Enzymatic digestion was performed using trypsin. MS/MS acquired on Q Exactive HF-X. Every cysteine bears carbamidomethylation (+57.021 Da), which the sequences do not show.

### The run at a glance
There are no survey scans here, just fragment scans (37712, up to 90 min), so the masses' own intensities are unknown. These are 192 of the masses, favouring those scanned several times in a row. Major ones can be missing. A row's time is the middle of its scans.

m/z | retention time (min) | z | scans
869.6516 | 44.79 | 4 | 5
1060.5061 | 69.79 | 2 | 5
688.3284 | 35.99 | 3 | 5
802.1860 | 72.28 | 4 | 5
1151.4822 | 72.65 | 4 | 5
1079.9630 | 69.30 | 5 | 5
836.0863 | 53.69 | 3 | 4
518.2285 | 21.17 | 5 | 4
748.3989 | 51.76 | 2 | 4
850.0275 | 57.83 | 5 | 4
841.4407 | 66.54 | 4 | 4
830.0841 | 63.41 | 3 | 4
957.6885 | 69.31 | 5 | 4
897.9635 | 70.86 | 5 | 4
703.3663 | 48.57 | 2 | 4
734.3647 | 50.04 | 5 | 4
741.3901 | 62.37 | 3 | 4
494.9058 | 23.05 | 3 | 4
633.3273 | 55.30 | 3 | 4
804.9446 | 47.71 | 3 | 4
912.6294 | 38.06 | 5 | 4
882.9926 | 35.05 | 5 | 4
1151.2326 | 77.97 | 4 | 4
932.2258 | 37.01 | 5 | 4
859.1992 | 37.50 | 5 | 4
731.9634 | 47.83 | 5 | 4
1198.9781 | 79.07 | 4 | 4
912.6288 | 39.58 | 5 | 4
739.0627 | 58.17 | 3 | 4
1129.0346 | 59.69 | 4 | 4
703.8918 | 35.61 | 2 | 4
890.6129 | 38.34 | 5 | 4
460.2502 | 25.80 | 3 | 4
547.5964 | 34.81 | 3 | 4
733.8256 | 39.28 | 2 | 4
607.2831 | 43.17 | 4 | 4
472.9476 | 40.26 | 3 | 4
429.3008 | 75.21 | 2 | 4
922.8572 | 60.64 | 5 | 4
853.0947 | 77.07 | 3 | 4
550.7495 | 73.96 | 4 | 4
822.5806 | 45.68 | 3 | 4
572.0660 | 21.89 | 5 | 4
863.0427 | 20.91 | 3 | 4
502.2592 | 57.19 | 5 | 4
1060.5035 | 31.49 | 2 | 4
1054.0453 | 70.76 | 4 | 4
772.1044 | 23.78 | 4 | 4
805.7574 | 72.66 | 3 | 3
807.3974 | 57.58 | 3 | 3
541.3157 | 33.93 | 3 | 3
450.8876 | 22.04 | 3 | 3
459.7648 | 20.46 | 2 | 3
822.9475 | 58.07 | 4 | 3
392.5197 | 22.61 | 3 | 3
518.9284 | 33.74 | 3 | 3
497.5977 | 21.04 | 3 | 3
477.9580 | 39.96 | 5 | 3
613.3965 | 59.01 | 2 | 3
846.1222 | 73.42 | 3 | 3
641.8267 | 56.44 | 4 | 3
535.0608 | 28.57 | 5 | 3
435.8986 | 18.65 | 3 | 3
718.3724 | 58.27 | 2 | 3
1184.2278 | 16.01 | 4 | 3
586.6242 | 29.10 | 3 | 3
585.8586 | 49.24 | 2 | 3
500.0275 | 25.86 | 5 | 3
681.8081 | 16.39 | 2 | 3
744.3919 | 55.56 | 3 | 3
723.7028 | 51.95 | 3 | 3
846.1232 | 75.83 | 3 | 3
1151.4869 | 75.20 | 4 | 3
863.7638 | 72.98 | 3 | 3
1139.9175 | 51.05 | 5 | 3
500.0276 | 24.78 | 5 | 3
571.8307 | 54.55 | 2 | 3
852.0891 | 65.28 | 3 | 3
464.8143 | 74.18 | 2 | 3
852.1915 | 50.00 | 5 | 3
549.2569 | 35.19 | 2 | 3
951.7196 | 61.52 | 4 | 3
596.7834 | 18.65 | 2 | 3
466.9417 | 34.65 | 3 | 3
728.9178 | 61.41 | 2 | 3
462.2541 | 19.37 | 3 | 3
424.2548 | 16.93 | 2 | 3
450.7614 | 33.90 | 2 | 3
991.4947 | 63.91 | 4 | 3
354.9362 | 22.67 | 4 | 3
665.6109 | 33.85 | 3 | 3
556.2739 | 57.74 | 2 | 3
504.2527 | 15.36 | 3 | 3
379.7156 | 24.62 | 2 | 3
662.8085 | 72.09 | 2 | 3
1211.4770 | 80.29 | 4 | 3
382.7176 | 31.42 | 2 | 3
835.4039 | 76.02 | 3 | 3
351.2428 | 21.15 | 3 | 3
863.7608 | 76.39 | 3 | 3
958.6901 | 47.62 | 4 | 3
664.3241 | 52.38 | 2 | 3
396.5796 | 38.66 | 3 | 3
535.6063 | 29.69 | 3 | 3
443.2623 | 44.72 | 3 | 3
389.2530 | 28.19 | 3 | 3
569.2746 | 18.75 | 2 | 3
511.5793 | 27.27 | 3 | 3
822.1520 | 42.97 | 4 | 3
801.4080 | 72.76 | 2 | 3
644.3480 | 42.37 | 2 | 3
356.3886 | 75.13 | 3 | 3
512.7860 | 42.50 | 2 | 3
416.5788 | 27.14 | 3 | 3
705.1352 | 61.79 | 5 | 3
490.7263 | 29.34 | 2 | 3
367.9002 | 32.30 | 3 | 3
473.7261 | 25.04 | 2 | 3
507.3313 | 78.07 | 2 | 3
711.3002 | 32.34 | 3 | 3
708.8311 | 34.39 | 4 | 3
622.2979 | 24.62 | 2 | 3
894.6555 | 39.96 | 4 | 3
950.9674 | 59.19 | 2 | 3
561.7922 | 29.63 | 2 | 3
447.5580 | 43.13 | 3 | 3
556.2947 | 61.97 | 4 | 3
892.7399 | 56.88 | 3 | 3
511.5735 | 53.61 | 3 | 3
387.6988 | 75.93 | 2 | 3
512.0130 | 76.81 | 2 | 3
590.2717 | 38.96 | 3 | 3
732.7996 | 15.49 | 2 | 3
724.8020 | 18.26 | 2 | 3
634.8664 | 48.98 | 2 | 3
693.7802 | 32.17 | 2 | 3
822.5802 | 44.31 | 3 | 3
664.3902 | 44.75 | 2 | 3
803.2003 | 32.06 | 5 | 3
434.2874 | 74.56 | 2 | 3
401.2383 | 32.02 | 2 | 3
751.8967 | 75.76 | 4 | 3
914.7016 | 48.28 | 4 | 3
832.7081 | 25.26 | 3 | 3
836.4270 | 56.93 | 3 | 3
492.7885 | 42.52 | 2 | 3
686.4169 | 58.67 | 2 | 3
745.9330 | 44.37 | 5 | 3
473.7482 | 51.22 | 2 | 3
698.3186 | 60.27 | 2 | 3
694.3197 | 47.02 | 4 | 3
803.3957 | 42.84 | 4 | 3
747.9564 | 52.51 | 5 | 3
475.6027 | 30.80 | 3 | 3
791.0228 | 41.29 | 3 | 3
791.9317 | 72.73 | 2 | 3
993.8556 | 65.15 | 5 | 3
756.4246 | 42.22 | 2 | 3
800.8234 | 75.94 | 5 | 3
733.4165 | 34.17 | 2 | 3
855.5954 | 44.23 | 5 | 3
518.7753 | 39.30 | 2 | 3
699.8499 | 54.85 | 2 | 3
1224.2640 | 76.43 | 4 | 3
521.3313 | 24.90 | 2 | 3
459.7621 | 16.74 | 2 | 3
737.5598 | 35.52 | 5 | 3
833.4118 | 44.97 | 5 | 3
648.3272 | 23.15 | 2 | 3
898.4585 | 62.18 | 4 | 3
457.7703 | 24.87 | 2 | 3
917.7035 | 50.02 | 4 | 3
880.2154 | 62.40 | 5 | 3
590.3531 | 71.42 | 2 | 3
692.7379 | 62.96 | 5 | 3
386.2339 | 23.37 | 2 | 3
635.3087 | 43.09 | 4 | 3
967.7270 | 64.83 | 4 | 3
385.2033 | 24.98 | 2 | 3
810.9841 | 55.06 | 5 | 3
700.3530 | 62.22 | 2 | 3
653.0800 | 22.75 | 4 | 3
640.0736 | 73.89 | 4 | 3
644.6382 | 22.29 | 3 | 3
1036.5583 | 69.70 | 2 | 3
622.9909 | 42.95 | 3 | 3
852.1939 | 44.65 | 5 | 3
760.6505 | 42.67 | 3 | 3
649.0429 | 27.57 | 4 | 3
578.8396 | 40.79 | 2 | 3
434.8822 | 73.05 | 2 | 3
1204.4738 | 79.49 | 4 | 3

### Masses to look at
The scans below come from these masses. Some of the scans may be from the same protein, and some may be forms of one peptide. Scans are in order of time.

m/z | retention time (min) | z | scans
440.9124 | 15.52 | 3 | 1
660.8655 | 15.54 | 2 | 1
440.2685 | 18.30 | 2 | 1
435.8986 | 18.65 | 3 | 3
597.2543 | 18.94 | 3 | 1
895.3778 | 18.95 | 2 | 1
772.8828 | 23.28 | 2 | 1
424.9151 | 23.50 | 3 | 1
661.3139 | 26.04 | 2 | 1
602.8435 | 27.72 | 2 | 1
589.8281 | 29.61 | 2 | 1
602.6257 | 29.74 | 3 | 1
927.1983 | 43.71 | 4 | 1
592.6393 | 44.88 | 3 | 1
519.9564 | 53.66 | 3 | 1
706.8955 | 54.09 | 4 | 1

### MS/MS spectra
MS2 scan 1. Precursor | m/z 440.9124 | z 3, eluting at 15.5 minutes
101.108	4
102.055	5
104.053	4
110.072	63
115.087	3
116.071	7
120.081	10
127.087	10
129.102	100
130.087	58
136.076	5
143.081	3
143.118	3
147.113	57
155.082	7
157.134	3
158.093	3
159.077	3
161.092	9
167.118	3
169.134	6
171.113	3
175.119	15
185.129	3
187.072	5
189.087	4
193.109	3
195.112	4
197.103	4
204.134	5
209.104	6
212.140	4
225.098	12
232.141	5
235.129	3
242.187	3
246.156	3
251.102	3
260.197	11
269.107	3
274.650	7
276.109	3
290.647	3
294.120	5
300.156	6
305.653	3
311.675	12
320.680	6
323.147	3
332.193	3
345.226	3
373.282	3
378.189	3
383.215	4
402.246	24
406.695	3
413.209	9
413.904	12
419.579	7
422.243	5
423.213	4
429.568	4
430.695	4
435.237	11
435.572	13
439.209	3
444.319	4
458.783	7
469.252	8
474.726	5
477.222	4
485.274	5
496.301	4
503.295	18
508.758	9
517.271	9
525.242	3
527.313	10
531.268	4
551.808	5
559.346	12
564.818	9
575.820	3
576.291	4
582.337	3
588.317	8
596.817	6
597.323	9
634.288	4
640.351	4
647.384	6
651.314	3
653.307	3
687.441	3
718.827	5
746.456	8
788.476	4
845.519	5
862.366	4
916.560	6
Matches:
1) KM[Oxidation]EQTKDALLK	high
Fragment matches: a1 = 101.108 | immonium E = 102.055 | immonium M = 104.053 | y1-H2O = 129.102 | y1-NH3 = 130.087 | y1 = 147.113 | b2-CH4SO = 212.140 | y2-H2O = 242.187 | y2 = 260.197 | int DAL = 300.156 | y3 = 373.282 | precursor-CH4SO+++ = 419.579 | b7-NH3++ = 430.695 | precursor-NH3+++ = 435.237 | precursor-NH3+++ M+1 = 435.572 | b7++ = 439.209 | y4 = 444.319 | b8++ = 474.726 | b9++ = 531.268 | y5 = 559.346 | y10-CH4SO++ = 564.818 | y10++ = 596.817 | y10++ M+1 = 597.323 | b5 = 634.288 | y6 = 687.441

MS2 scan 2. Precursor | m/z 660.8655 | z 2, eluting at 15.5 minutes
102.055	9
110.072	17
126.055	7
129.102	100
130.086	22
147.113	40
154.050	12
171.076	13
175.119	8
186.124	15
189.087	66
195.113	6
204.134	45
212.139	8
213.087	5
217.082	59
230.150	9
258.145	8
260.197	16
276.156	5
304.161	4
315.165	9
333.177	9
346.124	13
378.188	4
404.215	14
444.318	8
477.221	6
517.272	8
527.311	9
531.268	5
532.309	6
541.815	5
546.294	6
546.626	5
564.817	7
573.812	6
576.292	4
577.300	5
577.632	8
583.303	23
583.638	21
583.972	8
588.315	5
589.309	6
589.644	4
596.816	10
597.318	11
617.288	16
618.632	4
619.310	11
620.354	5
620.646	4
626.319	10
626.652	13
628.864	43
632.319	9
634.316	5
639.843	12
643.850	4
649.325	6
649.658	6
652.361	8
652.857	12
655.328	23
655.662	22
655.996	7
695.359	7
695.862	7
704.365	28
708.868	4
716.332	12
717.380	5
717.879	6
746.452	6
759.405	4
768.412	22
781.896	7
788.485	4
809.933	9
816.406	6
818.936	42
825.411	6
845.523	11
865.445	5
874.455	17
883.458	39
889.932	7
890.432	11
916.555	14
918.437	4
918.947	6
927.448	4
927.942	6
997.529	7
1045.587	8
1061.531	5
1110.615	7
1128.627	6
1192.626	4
The same neutral mass as scan 1, in a different charge state and at about the same time. The peaks in common include that scan's b9++, y1, y2, y4 and y10++.
Matches:
1) KM[Oxidation]EQTKDALLK	fairly high
Fragment matches: immonium E = 102.055 | y1-H2O = 129.102 | y1-NH3 = 130.086 | y1 = 147.113 | b2-CH4SO = 212.139 | y2 = 260.197 | y4 = 444.318 | b9++ = 531.268 | y10-CH4SO++ = 564.817 | y10++ = 596.816 | y10++ M+1 = 597.318 | precursor-CH4SO++ = 628.864 | y7 = 788.485 | y8 = 916.555 | b9-CH4SO = 997.529 | y9 = 1045.587 | b9 = 1061.531 | b10-CH4SO = 1110.615 | y10-CH4SO = 1128.627 | y10 = 1192.626

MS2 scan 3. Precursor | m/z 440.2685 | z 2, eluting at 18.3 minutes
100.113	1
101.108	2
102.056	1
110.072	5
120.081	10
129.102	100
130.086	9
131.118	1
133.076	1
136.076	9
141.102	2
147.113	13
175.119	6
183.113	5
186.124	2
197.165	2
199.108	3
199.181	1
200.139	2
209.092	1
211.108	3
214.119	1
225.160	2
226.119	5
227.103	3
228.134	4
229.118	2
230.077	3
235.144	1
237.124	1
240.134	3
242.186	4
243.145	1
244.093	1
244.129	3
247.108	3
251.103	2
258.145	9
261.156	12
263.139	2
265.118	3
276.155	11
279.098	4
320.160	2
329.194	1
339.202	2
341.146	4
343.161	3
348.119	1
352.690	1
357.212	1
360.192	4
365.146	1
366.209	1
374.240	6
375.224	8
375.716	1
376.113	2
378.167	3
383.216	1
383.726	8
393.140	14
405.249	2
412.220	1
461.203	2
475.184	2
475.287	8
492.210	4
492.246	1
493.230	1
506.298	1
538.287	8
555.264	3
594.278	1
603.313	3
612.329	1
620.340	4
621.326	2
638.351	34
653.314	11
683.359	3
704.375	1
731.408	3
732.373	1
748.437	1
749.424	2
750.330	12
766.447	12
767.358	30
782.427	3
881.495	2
Matches:
1) IKYTLNK	high
Fragment matches: immonium K = 101.108 | y1-H2O = 129.102 | y1-NH3 = 130.086 | immonium Y = 136.076 | y1 = 147.113 | b2-NH3 = 225.160 | b2 = 242.186 | y2-H2O = 243.145 | y2-NH3 = 244.129 | y2 = 261.156 | y3-NH3 = 357.212 | y3 = 374.240 | y6++ = 383.726 | b3 = 405.249 | y4 = 475.287 | int YTLN = 492.246 | b4 = 506.298 | y5-H2O = 620.340 | y5-NH3 = 621.326 | y5 = 638.351 | y6-H2O = 748.437 | y6-NH3 = 749.424 | y6 = 766.447

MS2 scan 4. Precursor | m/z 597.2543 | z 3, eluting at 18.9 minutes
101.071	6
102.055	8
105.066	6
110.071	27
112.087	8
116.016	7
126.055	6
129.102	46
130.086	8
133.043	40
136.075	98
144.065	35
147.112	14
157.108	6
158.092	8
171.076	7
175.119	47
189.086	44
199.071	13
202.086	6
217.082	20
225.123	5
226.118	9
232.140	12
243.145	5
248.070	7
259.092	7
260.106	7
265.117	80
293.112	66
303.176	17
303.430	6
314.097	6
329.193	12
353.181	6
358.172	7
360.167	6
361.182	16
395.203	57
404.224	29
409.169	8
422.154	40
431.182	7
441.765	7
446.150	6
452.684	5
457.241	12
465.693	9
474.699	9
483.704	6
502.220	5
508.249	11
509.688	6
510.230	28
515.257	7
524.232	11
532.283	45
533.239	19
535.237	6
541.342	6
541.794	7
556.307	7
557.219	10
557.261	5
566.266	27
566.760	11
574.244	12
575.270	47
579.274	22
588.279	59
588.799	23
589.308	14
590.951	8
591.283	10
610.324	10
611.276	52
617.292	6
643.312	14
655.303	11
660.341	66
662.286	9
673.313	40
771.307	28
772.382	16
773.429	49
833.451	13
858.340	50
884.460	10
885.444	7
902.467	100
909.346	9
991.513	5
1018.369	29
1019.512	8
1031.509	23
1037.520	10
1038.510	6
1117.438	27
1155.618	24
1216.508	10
Matches:
1) DTDNKVVCSCTDGYR	high
Fragment matches: immonium R-NH3 = 112.087 | immonium C(cam) = 133.043 | immonium Y = 136.075 | y1-H2O = 157.108 | y1-NH3 = 158.092 | y1 = 175.119 | a2 = 189.086 | b2-H2O = 199.071 | b2 = 217.082 | b3-H2O = 314.097 | int DNK = 358.172 | y3 = 395.203 | b4 = 446.150 | int DNKV = 457.241 | y8++ = 509.688 | y4 = 510.230 | b5-NH3 = 557.219 | b5 = 574.244 | y5 = 611.276 | b6-H2O = 655.303 | b6 = 673.313 | y6 = 771.307 | b7 = 772.382 | y7 = 858.340 | y8 = 1018.369 | y9 = 1117.438 | y10 = 1216.508
Looks chimeric with: RATVIYEGER (2+, m/z 597.32): b3 = 329.193 | y3 = 361.182 | b5 = 541.342 | b7 = 833.451 | b9 = 1019.512 | y9 = 1037.520

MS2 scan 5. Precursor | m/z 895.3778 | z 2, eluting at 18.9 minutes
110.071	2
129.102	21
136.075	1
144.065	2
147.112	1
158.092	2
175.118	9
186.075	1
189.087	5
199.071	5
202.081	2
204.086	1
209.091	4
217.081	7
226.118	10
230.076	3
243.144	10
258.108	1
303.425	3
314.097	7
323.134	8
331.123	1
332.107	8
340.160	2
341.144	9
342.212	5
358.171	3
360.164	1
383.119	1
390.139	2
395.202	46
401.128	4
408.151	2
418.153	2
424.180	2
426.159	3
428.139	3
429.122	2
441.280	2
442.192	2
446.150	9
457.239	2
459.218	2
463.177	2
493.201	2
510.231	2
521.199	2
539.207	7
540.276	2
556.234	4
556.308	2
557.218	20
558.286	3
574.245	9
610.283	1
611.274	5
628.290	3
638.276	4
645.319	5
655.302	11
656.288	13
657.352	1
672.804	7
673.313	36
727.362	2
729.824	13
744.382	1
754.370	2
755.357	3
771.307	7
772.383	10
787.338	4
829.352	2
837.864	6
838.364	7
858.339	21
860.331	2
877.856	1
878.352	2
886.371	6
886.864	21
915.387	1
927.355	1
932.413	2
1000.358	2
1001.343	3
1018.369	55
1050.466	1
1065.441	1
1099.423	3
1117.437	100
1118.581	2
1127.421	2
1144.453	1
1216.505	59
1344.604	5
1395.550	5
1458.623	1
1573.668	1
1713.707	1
The same neutral mass as scan 4, in a different charge state and at about the same time. Recurring here: scan 4's y3, y4, y5, y6, y7, y8, y9 and y10.
Matches:
1) DTDNKVVCSCTDGYR	high
Fragment matches: immonium Y = 136.075 | y1-NH3 = 158.092 | y1 = 175.118 | a2 = 189.087 | b2-H2O = 199.071 | int DN-CO = 202.081 | b2 = 217.081 | int DN = 230.076 | int NK = 243.144 | b3-H2O = 314.097 | int TDN = 331.123 | b3 = 332.107 | int NKV = 342.212 | int DNK = 358.171 | y3 = 395.202 | a4 = 418.153 | b4-H2O = 428.139 | b4-NH3 = 429.122 | int NKVV = 441.280 | b4 = 446.150 | int DNKV = 457.239 | int TDNK = 459.218 | y4-NH3 = 493.201 | y4 = 510.231 | b5-H2O = 556.234 | b5-NH3 = 557.218 | b5 = 574.245 | y5 = 611.274 | a6 = 645.319 | b6-H2O = 655.302 | b6-NH3 = 656.288 | y11++ = 672.804 | b6 = 673.313 | y12++ = 729.824 | a7 = 744.382 | b7-H2O = 754.370 | b7-NH3 = 755.357 | y6 = 771.307 | b7 = 772.383 | y13++ = 787.338 | y14-NH3++ = 829.352 | y14++ = 837.864 | y14++ M+1 = 838.364 | y7 = 858.339 | precursor-H2O++ = 886.371 | precursor-NH3++ = 886.864 | b8-NH3 = 915.387 | b8 = 932.413 | y8-H2O = 1000.358 | y8-NH3 = 1001.343 | y8 = 1018.369 | y9-H2O = 1099.423 | y9 = 1117.437 | y10 = 1216.505 | y11 = 1344.604 | b12 = 1395.550 | y13 = 1573.668

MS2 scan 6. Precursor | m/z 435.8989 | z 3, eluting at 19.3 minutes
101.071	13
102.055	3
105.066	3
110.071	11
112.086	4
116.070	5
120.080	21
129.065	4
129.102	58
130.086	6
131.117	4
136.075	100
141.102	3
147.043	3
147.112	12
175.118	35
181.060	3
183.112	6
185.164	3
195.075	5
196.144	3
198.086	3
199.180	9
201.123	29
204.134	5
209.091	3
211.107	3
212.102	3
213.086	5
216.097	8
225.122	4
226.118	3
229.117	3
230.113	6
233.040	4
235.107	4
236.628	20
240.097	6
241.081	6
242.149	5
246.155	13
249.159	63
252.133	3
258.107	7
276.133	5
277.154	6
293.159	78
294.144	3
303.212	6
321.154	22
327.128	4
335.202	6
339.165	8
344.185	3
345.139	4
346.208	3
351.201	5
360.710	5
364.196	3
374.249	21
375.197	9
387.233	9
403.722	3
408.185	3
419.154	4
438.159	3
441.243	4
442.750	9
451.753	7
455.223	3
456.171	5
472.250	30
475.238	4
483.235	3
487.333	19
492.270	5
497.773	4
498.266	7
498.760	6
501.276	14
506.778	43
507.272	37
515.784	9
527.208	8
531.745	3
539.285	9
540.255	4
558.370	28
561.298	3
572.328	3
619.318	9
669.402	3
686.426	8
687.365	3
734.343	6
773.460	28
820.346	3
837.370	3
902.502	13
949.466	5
Matches:
1) DLKSKDFPEAR	high
Fragment matches: immonium E = 102.055 | immonium R-NH3 = 112.086 | immonium F = 120.080 | y1 = 175.118 | a2 = 201.123 | b2-H2O = 211.107 | b2 = 229.117 | y4++ = 236.628 | y2 = 246.155 | b6++ = 344.185 | y3 = 375.197 | y4-NH3 = 455.223 | y4 = 472.250 | y8++ = 475.238 | y9++ = 539.285 | y5 = 619.318 | b6 = 687.365 | y6 = 734.343 | y8 = 949.466
Looks chimeric with: YIQESQALAKR (3+, m/z 436.24): b2 = 277.154 | y2 = 303.212 | y3 = 374.249 | y4 = 487.333 | y5 = 558.370 | y6 = 686.426 | y7 = 773.460 | y8 = 902.502

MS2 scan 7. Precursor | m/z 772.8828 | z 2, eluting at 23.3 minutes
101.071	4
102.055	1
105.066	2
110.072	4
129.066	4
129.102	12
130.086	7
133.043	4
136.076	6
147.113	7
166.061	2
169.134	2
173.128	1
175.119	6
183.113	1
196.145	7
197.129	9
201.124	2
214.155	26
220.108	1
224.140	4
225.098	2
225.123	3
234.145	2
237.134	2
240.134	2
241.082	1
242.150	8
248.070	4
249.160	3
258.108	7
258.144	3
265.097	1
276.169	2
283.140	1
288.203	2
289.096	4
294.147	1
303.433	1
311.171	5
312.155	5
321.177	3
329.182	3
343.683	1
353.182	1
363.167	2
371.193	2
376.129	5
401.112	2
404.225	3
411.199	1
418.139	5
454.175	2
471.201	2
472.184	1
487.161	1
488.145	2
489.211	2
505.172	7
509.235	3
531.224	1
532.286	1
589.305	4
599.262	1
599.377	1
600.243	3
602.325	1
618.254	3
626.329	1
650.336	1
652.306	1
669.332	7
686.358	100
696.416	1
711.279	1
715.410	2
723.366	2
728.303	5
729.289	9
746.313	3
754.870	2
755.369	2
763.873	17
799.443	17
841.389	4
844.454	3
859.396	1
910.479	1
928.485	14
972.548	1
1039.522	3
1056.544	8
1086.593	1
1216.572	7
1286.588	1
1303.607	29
Matches:
1) QISCQEIPGQQTR	fairly high
Fragment matches: a1 = 101.071 | immonium E = 102.055 | immonium C(cam) = 133.043 | int IS-CO = 173.128 | y1 = 175.119 | int IS-H2O = 183.113 | int IS = 201.124 | a2 = 214.155 | b2-H2O = 224.140 | b2-NH3 = 225.123 | b2 = 242.150 | int SC = 248.070 | int QE = 258.108 | y2 = 276.169 | int PGQ = 283.140 | int CQ = 289.096 | b3-H2O = 311.171 | b3-NH3 = 312.155 | b3 = 329.182 | y6++ = 343.683 | int QEI-H2O = 353.182 | int QEI = 371.193 | int SCQ = 376.129 | y3 = 404.225 | int PGQQ = 411.199 | int CQE = 418.139 | b4-H2O = 471.201 | b4-NH3 = 472.184 | b4 = 489.211 | int SCQE = 505.172 | int CQEI = 531.224 | y4 = 532.286 | y5 = 589.305 | b5-H2O = 599.262 | b5-NH3 = 600.243 | y11++ = 652.306 | y6-NH3 = 669.332 | y6 = 686.358 | b6-H2O = 728.303 | b6-NH3 = 729.289 | b6 = 746.313 | precursor-H2O++ = 763.873 | y7 = 799.443 | b7-H2O = 841.389 | b7 = 859.396 | y8-H2O = 910.479 | y8 = 928.485 | y9-NH3 = 1039.522 | y9 = 1056.544 | y10 = 1216.572 | y11-NH3 = 1286.588 | y11 = 1303.607

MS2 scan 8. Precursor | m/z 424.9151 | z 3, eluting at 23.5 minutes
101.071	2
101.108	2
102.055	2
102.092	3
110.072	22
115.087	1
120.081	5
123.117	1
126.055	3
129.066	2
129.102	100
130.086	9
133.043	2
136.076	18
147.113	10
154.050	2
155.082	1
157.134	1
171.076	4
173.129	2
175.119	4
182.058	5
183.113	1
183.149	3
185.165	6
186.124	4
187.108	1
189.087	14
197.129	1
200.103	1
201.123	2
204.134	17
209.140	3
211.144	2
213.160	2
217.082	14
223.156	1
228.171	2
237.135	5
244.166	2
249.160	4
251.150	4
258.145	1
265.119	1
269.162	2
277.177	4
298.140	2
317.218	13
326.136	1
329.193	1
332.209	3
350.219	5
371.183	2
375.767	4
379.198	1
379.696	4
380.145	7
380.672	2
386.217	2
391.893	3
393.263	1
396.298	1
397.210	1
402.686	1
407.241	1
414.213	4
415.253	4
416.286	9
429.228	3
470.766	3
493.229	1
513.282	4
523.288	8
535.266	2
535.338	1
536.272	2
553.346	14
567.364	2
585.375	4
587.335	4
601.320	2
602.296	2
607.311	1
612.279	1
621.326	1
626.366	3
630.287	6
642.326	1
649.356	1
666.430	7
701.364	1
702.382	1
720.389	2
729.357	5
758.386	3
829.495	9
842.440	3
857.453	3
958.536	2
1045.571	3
Matches:
1) VKSEYIHVLGK	high
Fragment matches: immonium K = 101.108 | immonium E = 102.055 | immonium H = 110.072 | y1-H2O = 129.102 | y1-NH3 = 130.086 | immonium Y = 136.076 | y1 = 147.113 | y2-H2O = 186.124 | y2-NH3 = 187.108 | y2 = 204.134 | b2-NH3 = 211.144 | b2 = 228.171 | y5++ = 277.177 | y3 = 317.218 | int IHV = 350.219 | int SEY = 380.145 | y10+++ = 391.893 | int HVLG = 407.241 | int YIH = 414.213 | y7++ = 415.253 | y4 = 416.286 | b7++ = 429.228 | y8-H2O++ = 470.766 | int SEYI = 493.229 | int YIHV = 513.282 | y9++ = 523.288 | y5 = 553.346 | y10++ = 587.335 | b5 = 607.311 | y6 = 666.430 | b6-H2O = 702.382 | b6 = 720.389 | y7 = 829.495 | b7 = 857.453 | y8 = 958.536 | y9 = 1045.571

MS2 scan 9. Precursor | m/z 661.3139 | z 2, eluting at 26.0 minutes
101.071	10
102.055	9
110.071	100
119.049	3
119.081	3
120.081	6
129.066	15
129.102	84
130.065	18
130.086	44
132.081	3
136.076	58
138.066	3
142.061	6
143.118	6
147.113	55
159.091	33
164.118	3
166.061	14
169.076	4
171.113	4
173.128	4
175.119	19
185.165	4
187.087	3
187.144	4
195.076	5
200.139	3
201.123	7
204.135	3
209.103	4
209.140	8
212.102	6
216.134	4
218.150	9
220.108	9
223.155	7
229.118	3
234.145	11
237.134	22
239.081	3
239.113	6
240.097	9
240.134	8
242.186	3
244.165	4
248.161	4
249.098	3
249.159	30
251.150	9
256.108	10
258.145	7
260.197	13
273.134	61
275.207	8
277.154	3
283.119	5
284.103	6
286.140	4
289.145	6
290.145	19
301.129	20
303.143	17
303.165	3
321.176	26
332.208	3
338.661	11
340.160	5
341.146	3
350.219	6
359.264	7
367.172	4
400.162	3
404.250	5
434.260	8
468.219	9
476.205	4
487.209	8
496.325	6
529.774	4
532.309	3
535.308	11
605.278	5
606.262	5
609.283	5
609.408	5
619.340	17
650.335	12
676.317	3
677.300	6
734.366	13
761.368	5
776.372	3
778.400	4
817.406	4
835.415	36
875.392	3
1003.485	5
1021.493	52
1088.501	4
Matches:
1) NWWTDSGAEKK	high
Fragment matches: immonium E = 102.055 | y1-H2O = 129.102 | y1-NH3 = 130.086 | y1 = 147.113 | immonium W = 159.091 | y5-NH3++ = 258.145 | a2 = 273.134 | y2 = 275.207 | b2-H2O = 283.119 | b2-NH3 = 284.103 | b2 = 301.129 | y3 = 404.250 | b3 = 487.209 | y5 = 532.309 | y6 = 619.340 | y7 = 734.366 | y8-H2O = 817.406 | y8 = 835.415 | y9-H2O = 1003.485 | y9 = 1021.493

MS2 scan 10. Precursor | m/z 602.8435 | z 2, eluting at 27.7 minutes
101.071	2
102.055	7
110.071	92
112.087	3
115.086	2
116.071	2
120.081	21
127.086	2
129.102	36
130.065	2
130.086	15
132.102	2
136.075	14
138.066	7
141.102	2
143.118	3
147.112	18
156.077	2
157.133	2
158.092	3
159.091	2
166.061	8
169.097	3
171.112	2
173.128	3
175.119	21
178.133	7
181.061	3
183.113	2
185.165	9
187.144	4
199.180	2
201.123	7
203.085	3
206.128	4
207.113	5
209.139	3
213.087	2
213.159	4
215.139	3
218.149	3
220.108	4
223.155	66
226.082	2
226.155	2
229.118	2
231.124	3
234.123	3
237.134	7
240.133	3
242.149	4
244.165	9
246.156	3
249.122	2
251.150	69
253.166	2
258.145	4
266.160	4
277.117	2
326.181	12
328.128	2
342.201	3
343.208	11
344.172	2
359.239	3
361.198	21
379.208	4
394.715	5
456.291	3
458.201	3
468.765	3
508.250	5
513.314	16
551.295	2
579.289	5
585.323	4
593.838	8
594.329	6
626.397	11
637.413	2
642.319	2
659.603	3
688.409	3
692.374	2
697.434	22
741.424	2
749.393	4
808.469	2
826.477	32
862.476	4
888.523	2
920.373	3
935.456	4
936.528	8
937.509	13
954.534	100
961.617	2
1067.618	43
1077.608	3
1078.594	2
Matches:
1) HLQEALGLPAR	high
Fragment matches: immonium Q = 101.071 | immonium E = 102.055 | immonium H = 110.071 | immonium R-NH3 = 112.087 | int PA-CO = 141.102 | int LG-CO = 143.118 | y1-NH3 = 158.092 | int PA = 169.097 | int LG = 171.112 | y1 = 175.119 | a2 = 223.155 | int LQ = 242.149 | y2 = 246.156 | b2 = 251.150 | y3-NH3 = 326.181 | y3 = 343.208 | b3-H2O = 361.198 | b3 = 379.208 | y4 = 456.291 | y9-H2O++ = 468.765 | b4 = 508.250 | y5 = 513.314 | a5 = 551.295 | b5 = 579.289 | precursor-H2O++ = 593.838 | precursor-NH3++ = 594.329 | y6 = 626.397 | b6 = 692.374 | y7 = 697.434 | b7 = 749.393 | y8-H2O = 808.469 | y8 = 826.477 | b8 = 862.476 | y9-H2O = 936.528 | y9-NH3 = 937.509 | y9 = 954.534 | y10 = 1067.618

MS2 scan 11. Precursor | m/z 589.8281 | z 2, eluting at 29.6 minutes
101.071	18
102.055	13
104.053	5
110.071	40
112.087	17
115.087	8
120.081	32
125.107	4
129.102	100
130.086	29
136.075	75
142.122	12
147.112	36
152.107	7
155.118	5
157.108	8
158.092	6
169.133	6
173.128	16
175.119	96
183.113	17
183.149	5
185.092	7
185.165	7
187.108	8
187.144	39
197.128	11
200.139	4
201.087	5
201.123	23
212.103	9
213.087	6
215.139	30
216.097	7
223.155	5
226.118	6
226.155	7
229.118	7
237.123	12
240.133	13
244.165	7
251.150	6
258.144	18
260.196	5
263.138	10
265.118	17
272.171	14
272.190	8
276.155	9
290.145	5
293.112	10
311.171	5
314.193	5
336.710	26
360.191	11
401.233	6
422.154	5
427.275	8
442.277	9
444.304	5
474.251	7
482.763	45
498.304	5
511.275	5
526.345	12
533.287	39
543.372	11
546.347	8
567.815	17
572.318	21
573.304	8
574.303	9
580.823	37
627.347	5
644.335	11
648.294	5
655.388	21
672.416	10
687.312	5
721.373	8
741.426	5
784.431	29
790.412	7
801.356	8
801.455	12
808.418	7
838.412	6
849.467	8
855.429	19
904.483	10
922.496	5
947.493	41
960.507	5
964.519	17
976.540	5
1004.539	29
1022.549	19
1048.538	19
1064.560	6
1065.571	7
Matches:
1) LTYEEVLRR	high
Fragment matches: immonium E = 102.055 | immonium R-NH3 = 112.087 | immonium Y = 136.075 | y1-H2O = 157.108 | y1-NH3 = 158.092 | y1 = 175.119 | a2 = 187.144 | b2-H2O = 197.128 | int EV-CO = 201.123 | b2 = 215.139 | int EV = 229.118 | int TY-CO = 237.123 | int TY = 265.118 | y4++ = 272.190 | int YE = 293.112 | y2-NH3 = 314.193 | y5++ = 336.710 | b3-H2O = 360.191 | y6++ = 401.233 | int YEE = 422.154 | y3-NH3 = 427.275 | y3 = 444.304 | y7-NH3++ = 474.251 | y7++ = 482.763 | int EVLR = 498.304 | y4-NH3 = 526.345 | y8++ = 533.287 | y4 = 543.372 | precursor-H2O++ = 580.823 | y5-NH3 = 655.388 | y5 = 672.416 | y6-NH3 = 784.431 | y6 = 801.455 | y7-NH3 = 947.493 | y7 = 964.519 | a8 = 976.540 | b8 = 1004.539 | y8-NH3 = 1048.538 | y8 = 1065.571

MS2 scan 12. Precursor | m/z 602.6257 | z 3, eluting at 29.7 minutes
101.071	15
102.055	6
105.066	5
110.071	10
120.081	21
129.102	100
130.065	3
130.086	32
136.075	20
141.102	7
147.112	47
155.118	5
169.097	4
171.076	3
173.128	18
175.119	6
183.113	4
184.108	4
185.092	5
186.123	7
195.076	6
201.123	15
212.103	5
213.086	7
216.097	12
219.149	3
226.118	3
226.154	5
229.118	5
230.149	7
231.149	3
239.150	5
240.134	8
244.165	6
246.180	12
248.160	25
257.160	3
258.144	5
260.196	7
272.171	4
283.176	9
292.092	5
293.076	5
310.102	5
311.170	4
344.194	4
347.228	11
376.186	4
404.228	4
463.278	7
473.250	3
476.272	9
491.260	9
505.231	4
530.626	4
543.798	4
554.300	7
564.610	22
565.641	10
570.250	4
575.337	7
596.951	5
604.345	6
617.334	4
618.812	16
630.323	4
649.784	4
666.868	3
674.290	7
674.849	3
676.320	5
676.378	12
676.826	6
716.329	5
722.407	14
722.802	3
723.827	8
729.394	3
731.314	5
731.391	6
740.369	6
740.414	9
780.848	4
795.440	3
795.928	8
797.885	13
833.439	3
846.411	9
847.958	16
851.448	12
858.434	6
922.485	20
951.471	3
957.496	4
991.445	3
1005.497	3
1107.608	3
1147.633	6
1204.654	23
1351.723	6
Matches:
1) NPDKDERPWCYVVK	high
Fragment matches: immonium E = 102.055 | y1-H2O = 129.102 | y1-NH3 = 130.086 | immonium Y = 136.075 | y1 = 147.112 | y3++ = 173.128 | a2 = 184.108 | b2-NH3 = 195.076 | b2 = 212.103 | y2 = 246.180 | b3-NH3 = 310.102 | y13+++ = 564.610 | b5 = 570.250 | precursor-NH3+++ = 596.951 | y9++ = 618.812 | b10++ = 649.784 | y10++ = 676.320 | y10++ M+1 = 676.826 | b11-NH3++ = 722.802 | b11++ = 731.314 | y11++ = 740.369 | b12++ = 780.848 | y12++ = 797.885 | y13++ = 846.411 | y7 = 951.471

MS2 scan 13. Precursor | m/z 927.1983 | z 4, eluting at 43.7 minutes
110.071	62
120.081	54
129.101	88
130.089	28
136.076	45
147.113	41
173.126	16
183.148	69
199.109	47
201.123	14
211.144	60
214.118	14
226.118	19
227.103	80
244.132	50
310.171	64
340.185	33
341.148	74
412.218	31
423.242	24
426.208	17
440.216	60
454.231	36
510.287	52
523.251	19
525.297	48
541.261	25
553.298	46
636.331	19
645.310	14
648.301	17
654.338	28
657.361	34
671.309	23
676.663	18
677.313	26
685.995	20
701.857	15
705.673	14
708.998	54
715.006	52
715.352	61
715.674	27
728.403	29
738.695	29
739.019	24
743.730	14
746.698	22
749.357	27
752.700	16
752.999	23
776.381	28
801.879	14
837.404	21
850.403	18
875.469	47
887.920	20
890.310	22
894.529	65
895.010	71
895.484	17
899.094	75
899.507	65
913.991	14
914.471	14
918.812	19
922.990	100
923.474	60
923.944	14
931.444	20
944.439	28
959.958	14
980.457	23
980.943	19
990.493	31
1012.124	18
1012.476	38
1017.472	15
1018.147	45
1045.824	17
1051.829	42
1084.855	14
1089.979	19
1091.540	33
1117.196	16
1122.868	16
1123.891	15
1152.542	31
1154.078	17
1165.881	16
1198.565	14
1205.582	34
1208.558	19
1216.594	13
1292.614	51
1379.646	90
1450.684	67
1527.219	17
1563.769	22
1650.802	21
Matches:
1) LPENVTPEEQHKGTSVDGHSLASSNTDFAFSLYK	high
Fragment matches: immonium H = 110.071 | immonium F = 120.081 | y1-H2O = 129.101 | y1-NH3 = 130.089 | immonium Y = 136.076 | y1 = 147.113 | a2 = 183.148 | int TP = 199.109 | int VT = 201.123 | b2 = 211.144 | int NV = 214.118 | int PE = 227.103 | b3 = 340.185 | int PEN = 341.148 | int NVTP = 412.218 | int PENV = 440.216 | b4 = 454.231 | y4 = 510.287 | int PENVT = 541.261 | b5 = 553.298 | b6-H2O = 636.331 | y5 = 657.361 | b19+++ = 685.995 | b12++ = 701.857 | b20+++ = 715.006 | y6 = 728.403 | int PEEQHK = 749.357 | b21+++ = 752.700 | b22+++ = 776.381 | y7 = 875.469 | b17++ = 931.444 | b27+++ = 944.439 | b18++ = 959.958 | y18++ = 980.457 | y8 = 990.493 | y28+++ = 1018.147 | y29+++ = 1051.829 | y30+++ = 1084.855 | y9 = 1091.540 | y31+++ = 1122.868 | y22++ = 1152.542 | y32+++ = 1165.881 | y10 = 1205.582 | y23++ = 1216.594 | y11 = 1292.614 | y12 = 1379.646 | y13 = 1450.684 | y14 = 1563.769 | y15 = 1650.802

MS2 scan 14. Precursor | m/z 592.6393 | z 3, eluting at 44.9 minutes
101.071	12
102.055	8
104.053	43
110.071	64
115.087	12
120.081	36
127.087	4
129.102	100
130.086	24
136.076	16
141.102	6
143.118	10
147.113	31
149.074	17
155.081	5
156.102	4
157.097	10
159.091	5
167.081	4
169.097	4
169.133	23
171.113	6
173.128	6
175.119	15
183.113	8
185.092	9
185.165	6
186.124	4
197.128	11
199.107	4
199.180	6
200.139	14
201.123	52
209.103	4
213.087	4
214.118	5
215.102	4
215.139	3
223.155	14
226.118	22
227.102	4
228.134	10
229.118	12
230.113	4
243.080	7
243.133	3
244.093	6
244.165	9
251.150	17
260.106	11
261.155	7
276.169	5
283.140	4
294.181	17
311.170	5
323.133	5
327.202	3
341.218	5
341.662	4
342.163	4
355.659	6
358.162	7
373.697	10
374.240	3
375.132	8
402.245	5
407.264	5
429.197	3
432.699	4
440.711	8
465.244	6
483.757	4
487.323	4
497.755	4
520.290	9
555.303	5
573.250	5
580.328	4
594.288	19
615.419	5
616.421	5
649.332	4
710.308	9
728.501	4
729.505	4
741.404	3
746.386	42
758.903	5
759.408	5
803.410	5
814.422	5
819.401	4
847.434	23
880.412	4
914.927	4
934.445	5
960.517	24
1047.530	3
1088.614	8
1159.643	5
Matches:
1) MQDLEAKLTPEMLTR	high
Fragment matches: immonium Q = 101.071 | immonium E = 102.055 | immonium M = 104.053 | y1 = 175.119 | y3-H2O++ = 186.124 | b2-NH3 = 243.080 | b2 = 260.106 | y2 = 276.169 | int DLE = 358.162 | y6++ = 373.697 | b3 = 375.132 | int DLEA = 429.197 | b8++ = 465.244 | y4 = 520.290 | y10++ = 580.328 | y5 = 649.332 | y6 = 746.386 | y13++ = 758.903 | y13++ M+1 = 759.408 | y14-NH3++ = 814.422 | y7 = 847.434 | y8 = 960.517 | y9 = 1088.614 | y10 = 1159.643
Looks chimeric with: KGEEEHLGILGPQLHANVGDKVNIIFK (5+, m/z 591.93): y1 = 147.113 | y2 = 294.181 | y3 = 407.264 | b5 = 573.250 | b6 = 710.308 | b8 = 880.412

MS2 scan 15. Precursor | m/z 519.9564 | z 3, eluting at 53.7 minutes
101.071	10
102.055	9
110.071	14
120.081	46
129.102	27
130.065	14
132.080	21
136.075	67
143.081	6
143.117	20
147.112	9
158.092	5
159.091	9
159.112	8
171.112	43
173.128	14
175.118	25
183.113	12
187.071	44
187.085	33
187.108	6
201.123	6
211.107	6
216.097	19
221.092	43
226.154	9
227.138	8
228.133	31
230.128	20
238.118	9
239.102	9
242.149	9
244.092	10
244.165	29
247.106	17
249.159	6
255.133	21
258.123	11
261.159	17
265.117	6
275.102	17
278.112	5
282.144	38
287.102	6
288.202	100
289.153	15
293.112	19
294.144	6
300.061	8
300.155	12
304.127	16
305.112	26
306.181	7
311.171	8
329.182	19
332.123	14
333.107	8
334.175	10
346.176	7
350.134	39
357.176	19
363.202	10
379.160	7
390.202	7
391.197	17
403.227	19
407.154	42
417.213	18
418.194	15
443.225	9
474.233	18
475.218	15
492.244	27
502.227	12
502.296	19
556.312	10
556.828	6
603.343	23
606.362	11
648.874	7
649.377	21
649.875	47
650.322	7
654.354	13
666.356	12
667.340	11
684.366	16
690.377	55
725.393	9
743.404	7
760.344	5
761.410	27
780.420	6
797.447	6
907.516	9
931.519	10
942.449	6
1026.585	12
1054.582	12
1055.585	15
Matches:
1) LNTNIAGLASTVDIR	high
Fragment matches: y1-NH3 = 158.092 | y1 = 175.118 | b2-NH3 = 211.107 | b2 = 228.133 | int IAG = 242.149 | y2 = 288.202 | b3-H2O = 311.171 | b3 = 329.182 | y3 = 403.227 | b4 = 443.225 | y4 = 502.296 | b5 = 556.312 | y5 = 603.343 | b7-H2O = 666.356 | b7-NH3 = 667.340 | b7 = 684.366 | y6 = 690.377 | y7-H2O = 743.404 | y7 = 761.410 | b8-NH3 = 780.420 | b8 = 797.447 | y9 = 931.519

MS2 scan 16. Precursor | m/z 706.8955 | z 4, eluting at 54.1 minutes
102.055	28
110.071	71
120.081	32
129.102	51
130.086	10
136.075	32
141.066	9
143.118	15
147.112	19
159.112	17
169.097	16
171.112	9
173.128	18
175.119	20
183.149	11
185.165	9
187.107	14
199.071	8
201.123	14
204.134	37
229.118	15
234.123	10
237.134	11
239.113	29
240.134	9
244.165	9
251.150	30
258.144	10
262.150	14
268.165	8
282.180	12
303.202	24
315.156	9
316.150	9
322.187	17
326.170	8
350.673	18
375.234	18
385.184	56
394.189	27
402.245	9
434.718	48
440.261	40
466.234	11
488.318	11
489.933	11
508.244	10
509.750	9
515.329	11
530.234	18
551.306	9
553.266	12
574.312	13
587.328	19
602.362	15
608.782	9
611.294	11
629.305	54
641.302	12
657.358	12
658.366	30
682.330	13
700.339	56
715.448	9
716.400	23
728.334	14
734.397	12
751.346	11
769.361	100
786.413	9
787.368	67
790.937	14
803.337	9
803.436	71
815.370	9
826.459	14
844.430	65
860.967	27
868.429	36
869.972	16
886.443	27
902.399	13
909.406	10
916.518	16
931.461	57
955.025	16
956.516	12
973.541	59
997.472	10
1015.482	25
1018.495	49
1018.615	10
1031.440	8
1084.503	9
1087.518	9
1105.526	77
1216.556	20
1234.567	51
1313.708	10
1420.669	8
Matches:
1) LHALAAHTFLHTPGLASLGLSNNLLSR	high
Fragment matches: immonium H = 110.071 | immonium F = 120.081 | y1 = 175.119 | int SLG-H2O = 240.134 | b2 = 251.150 | int SLG = 258.144 | y2 = 262.150 | int PGL = 268.165 | b3 = 322.187 | y3 = 375.234 | y4 = 488.318 | b14+++ = 489.933 | b16+++ = 551.306 | y11++ = 587.328 | y5 = 602.362 | b12++ = 657.358 | y6 = 716.400 | b14++ = 734.397 | y7-NH3 = 786.413 | b15++ = 790.937 | y7 = 803.436 | b16++ = 826.459 | b17-H2O++ = 860.967 | b17++ = 869.972 | y8 = 916.518 | b19++ = 955.025 | y9-NH3 = 956.516 | y9 = 973.541 | b12 = 1313.708
Looks chimeric with: HTFSGVASVESSSGEAFHVGK (3+, m/z 707.34): y1 = 147.112 | y2 = 204.134 | b2 = 239.113 | y3 = 303.202 | y4 = 440.261 | b5 = 530.234 | b6 = 629.305 | y6 = 658.366 | b7 = 700.339 | b8 = 787.368 | y8 = 844.430 | b9 = 886.443 | y9 = 931.461 | b10 = 1015.482 | y10 = 1018.495 | y11 = 1105.526 | y12 = 1234.567 | y14 = 1420.669

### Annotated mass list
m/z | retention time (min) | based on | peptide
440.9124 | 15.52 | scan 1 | KM[Oxidation]EQTKDALLK
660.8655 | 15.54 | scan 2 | KM[Oxidation]EQTKDALLK
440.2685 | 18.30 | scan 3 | IKYTLNK
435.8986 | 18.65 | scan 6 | DLKSKDFPEAR
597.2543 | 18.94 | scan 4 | DTDNKVVCSCTDGYR
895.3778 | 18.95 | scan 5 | DTDNKVVCSCTDGYR
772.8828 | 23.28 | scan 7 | QISCQEIPGQQTR
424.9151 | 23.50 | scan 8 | VKSEYIHVLGK
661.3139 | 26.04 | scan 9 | NWWTDSGAEKK
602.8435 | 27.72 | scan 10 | HLQEALGLPAR
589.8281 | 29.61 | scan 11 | LTYEEVLRR
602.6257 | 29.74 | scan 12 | NPDKDERPWCYVVK
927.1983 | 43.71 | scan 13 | LPENVTPEEQHKGTSVDGHSLASSNTDFAFSLYK
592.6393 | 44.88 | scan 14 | MQDLEAKLTPEMLTR
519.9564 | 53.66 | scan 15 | LNTNIAGLASTVDIR
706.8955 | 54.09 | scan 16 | LHALAAHTFLHTPGLASLGLSNNLLSR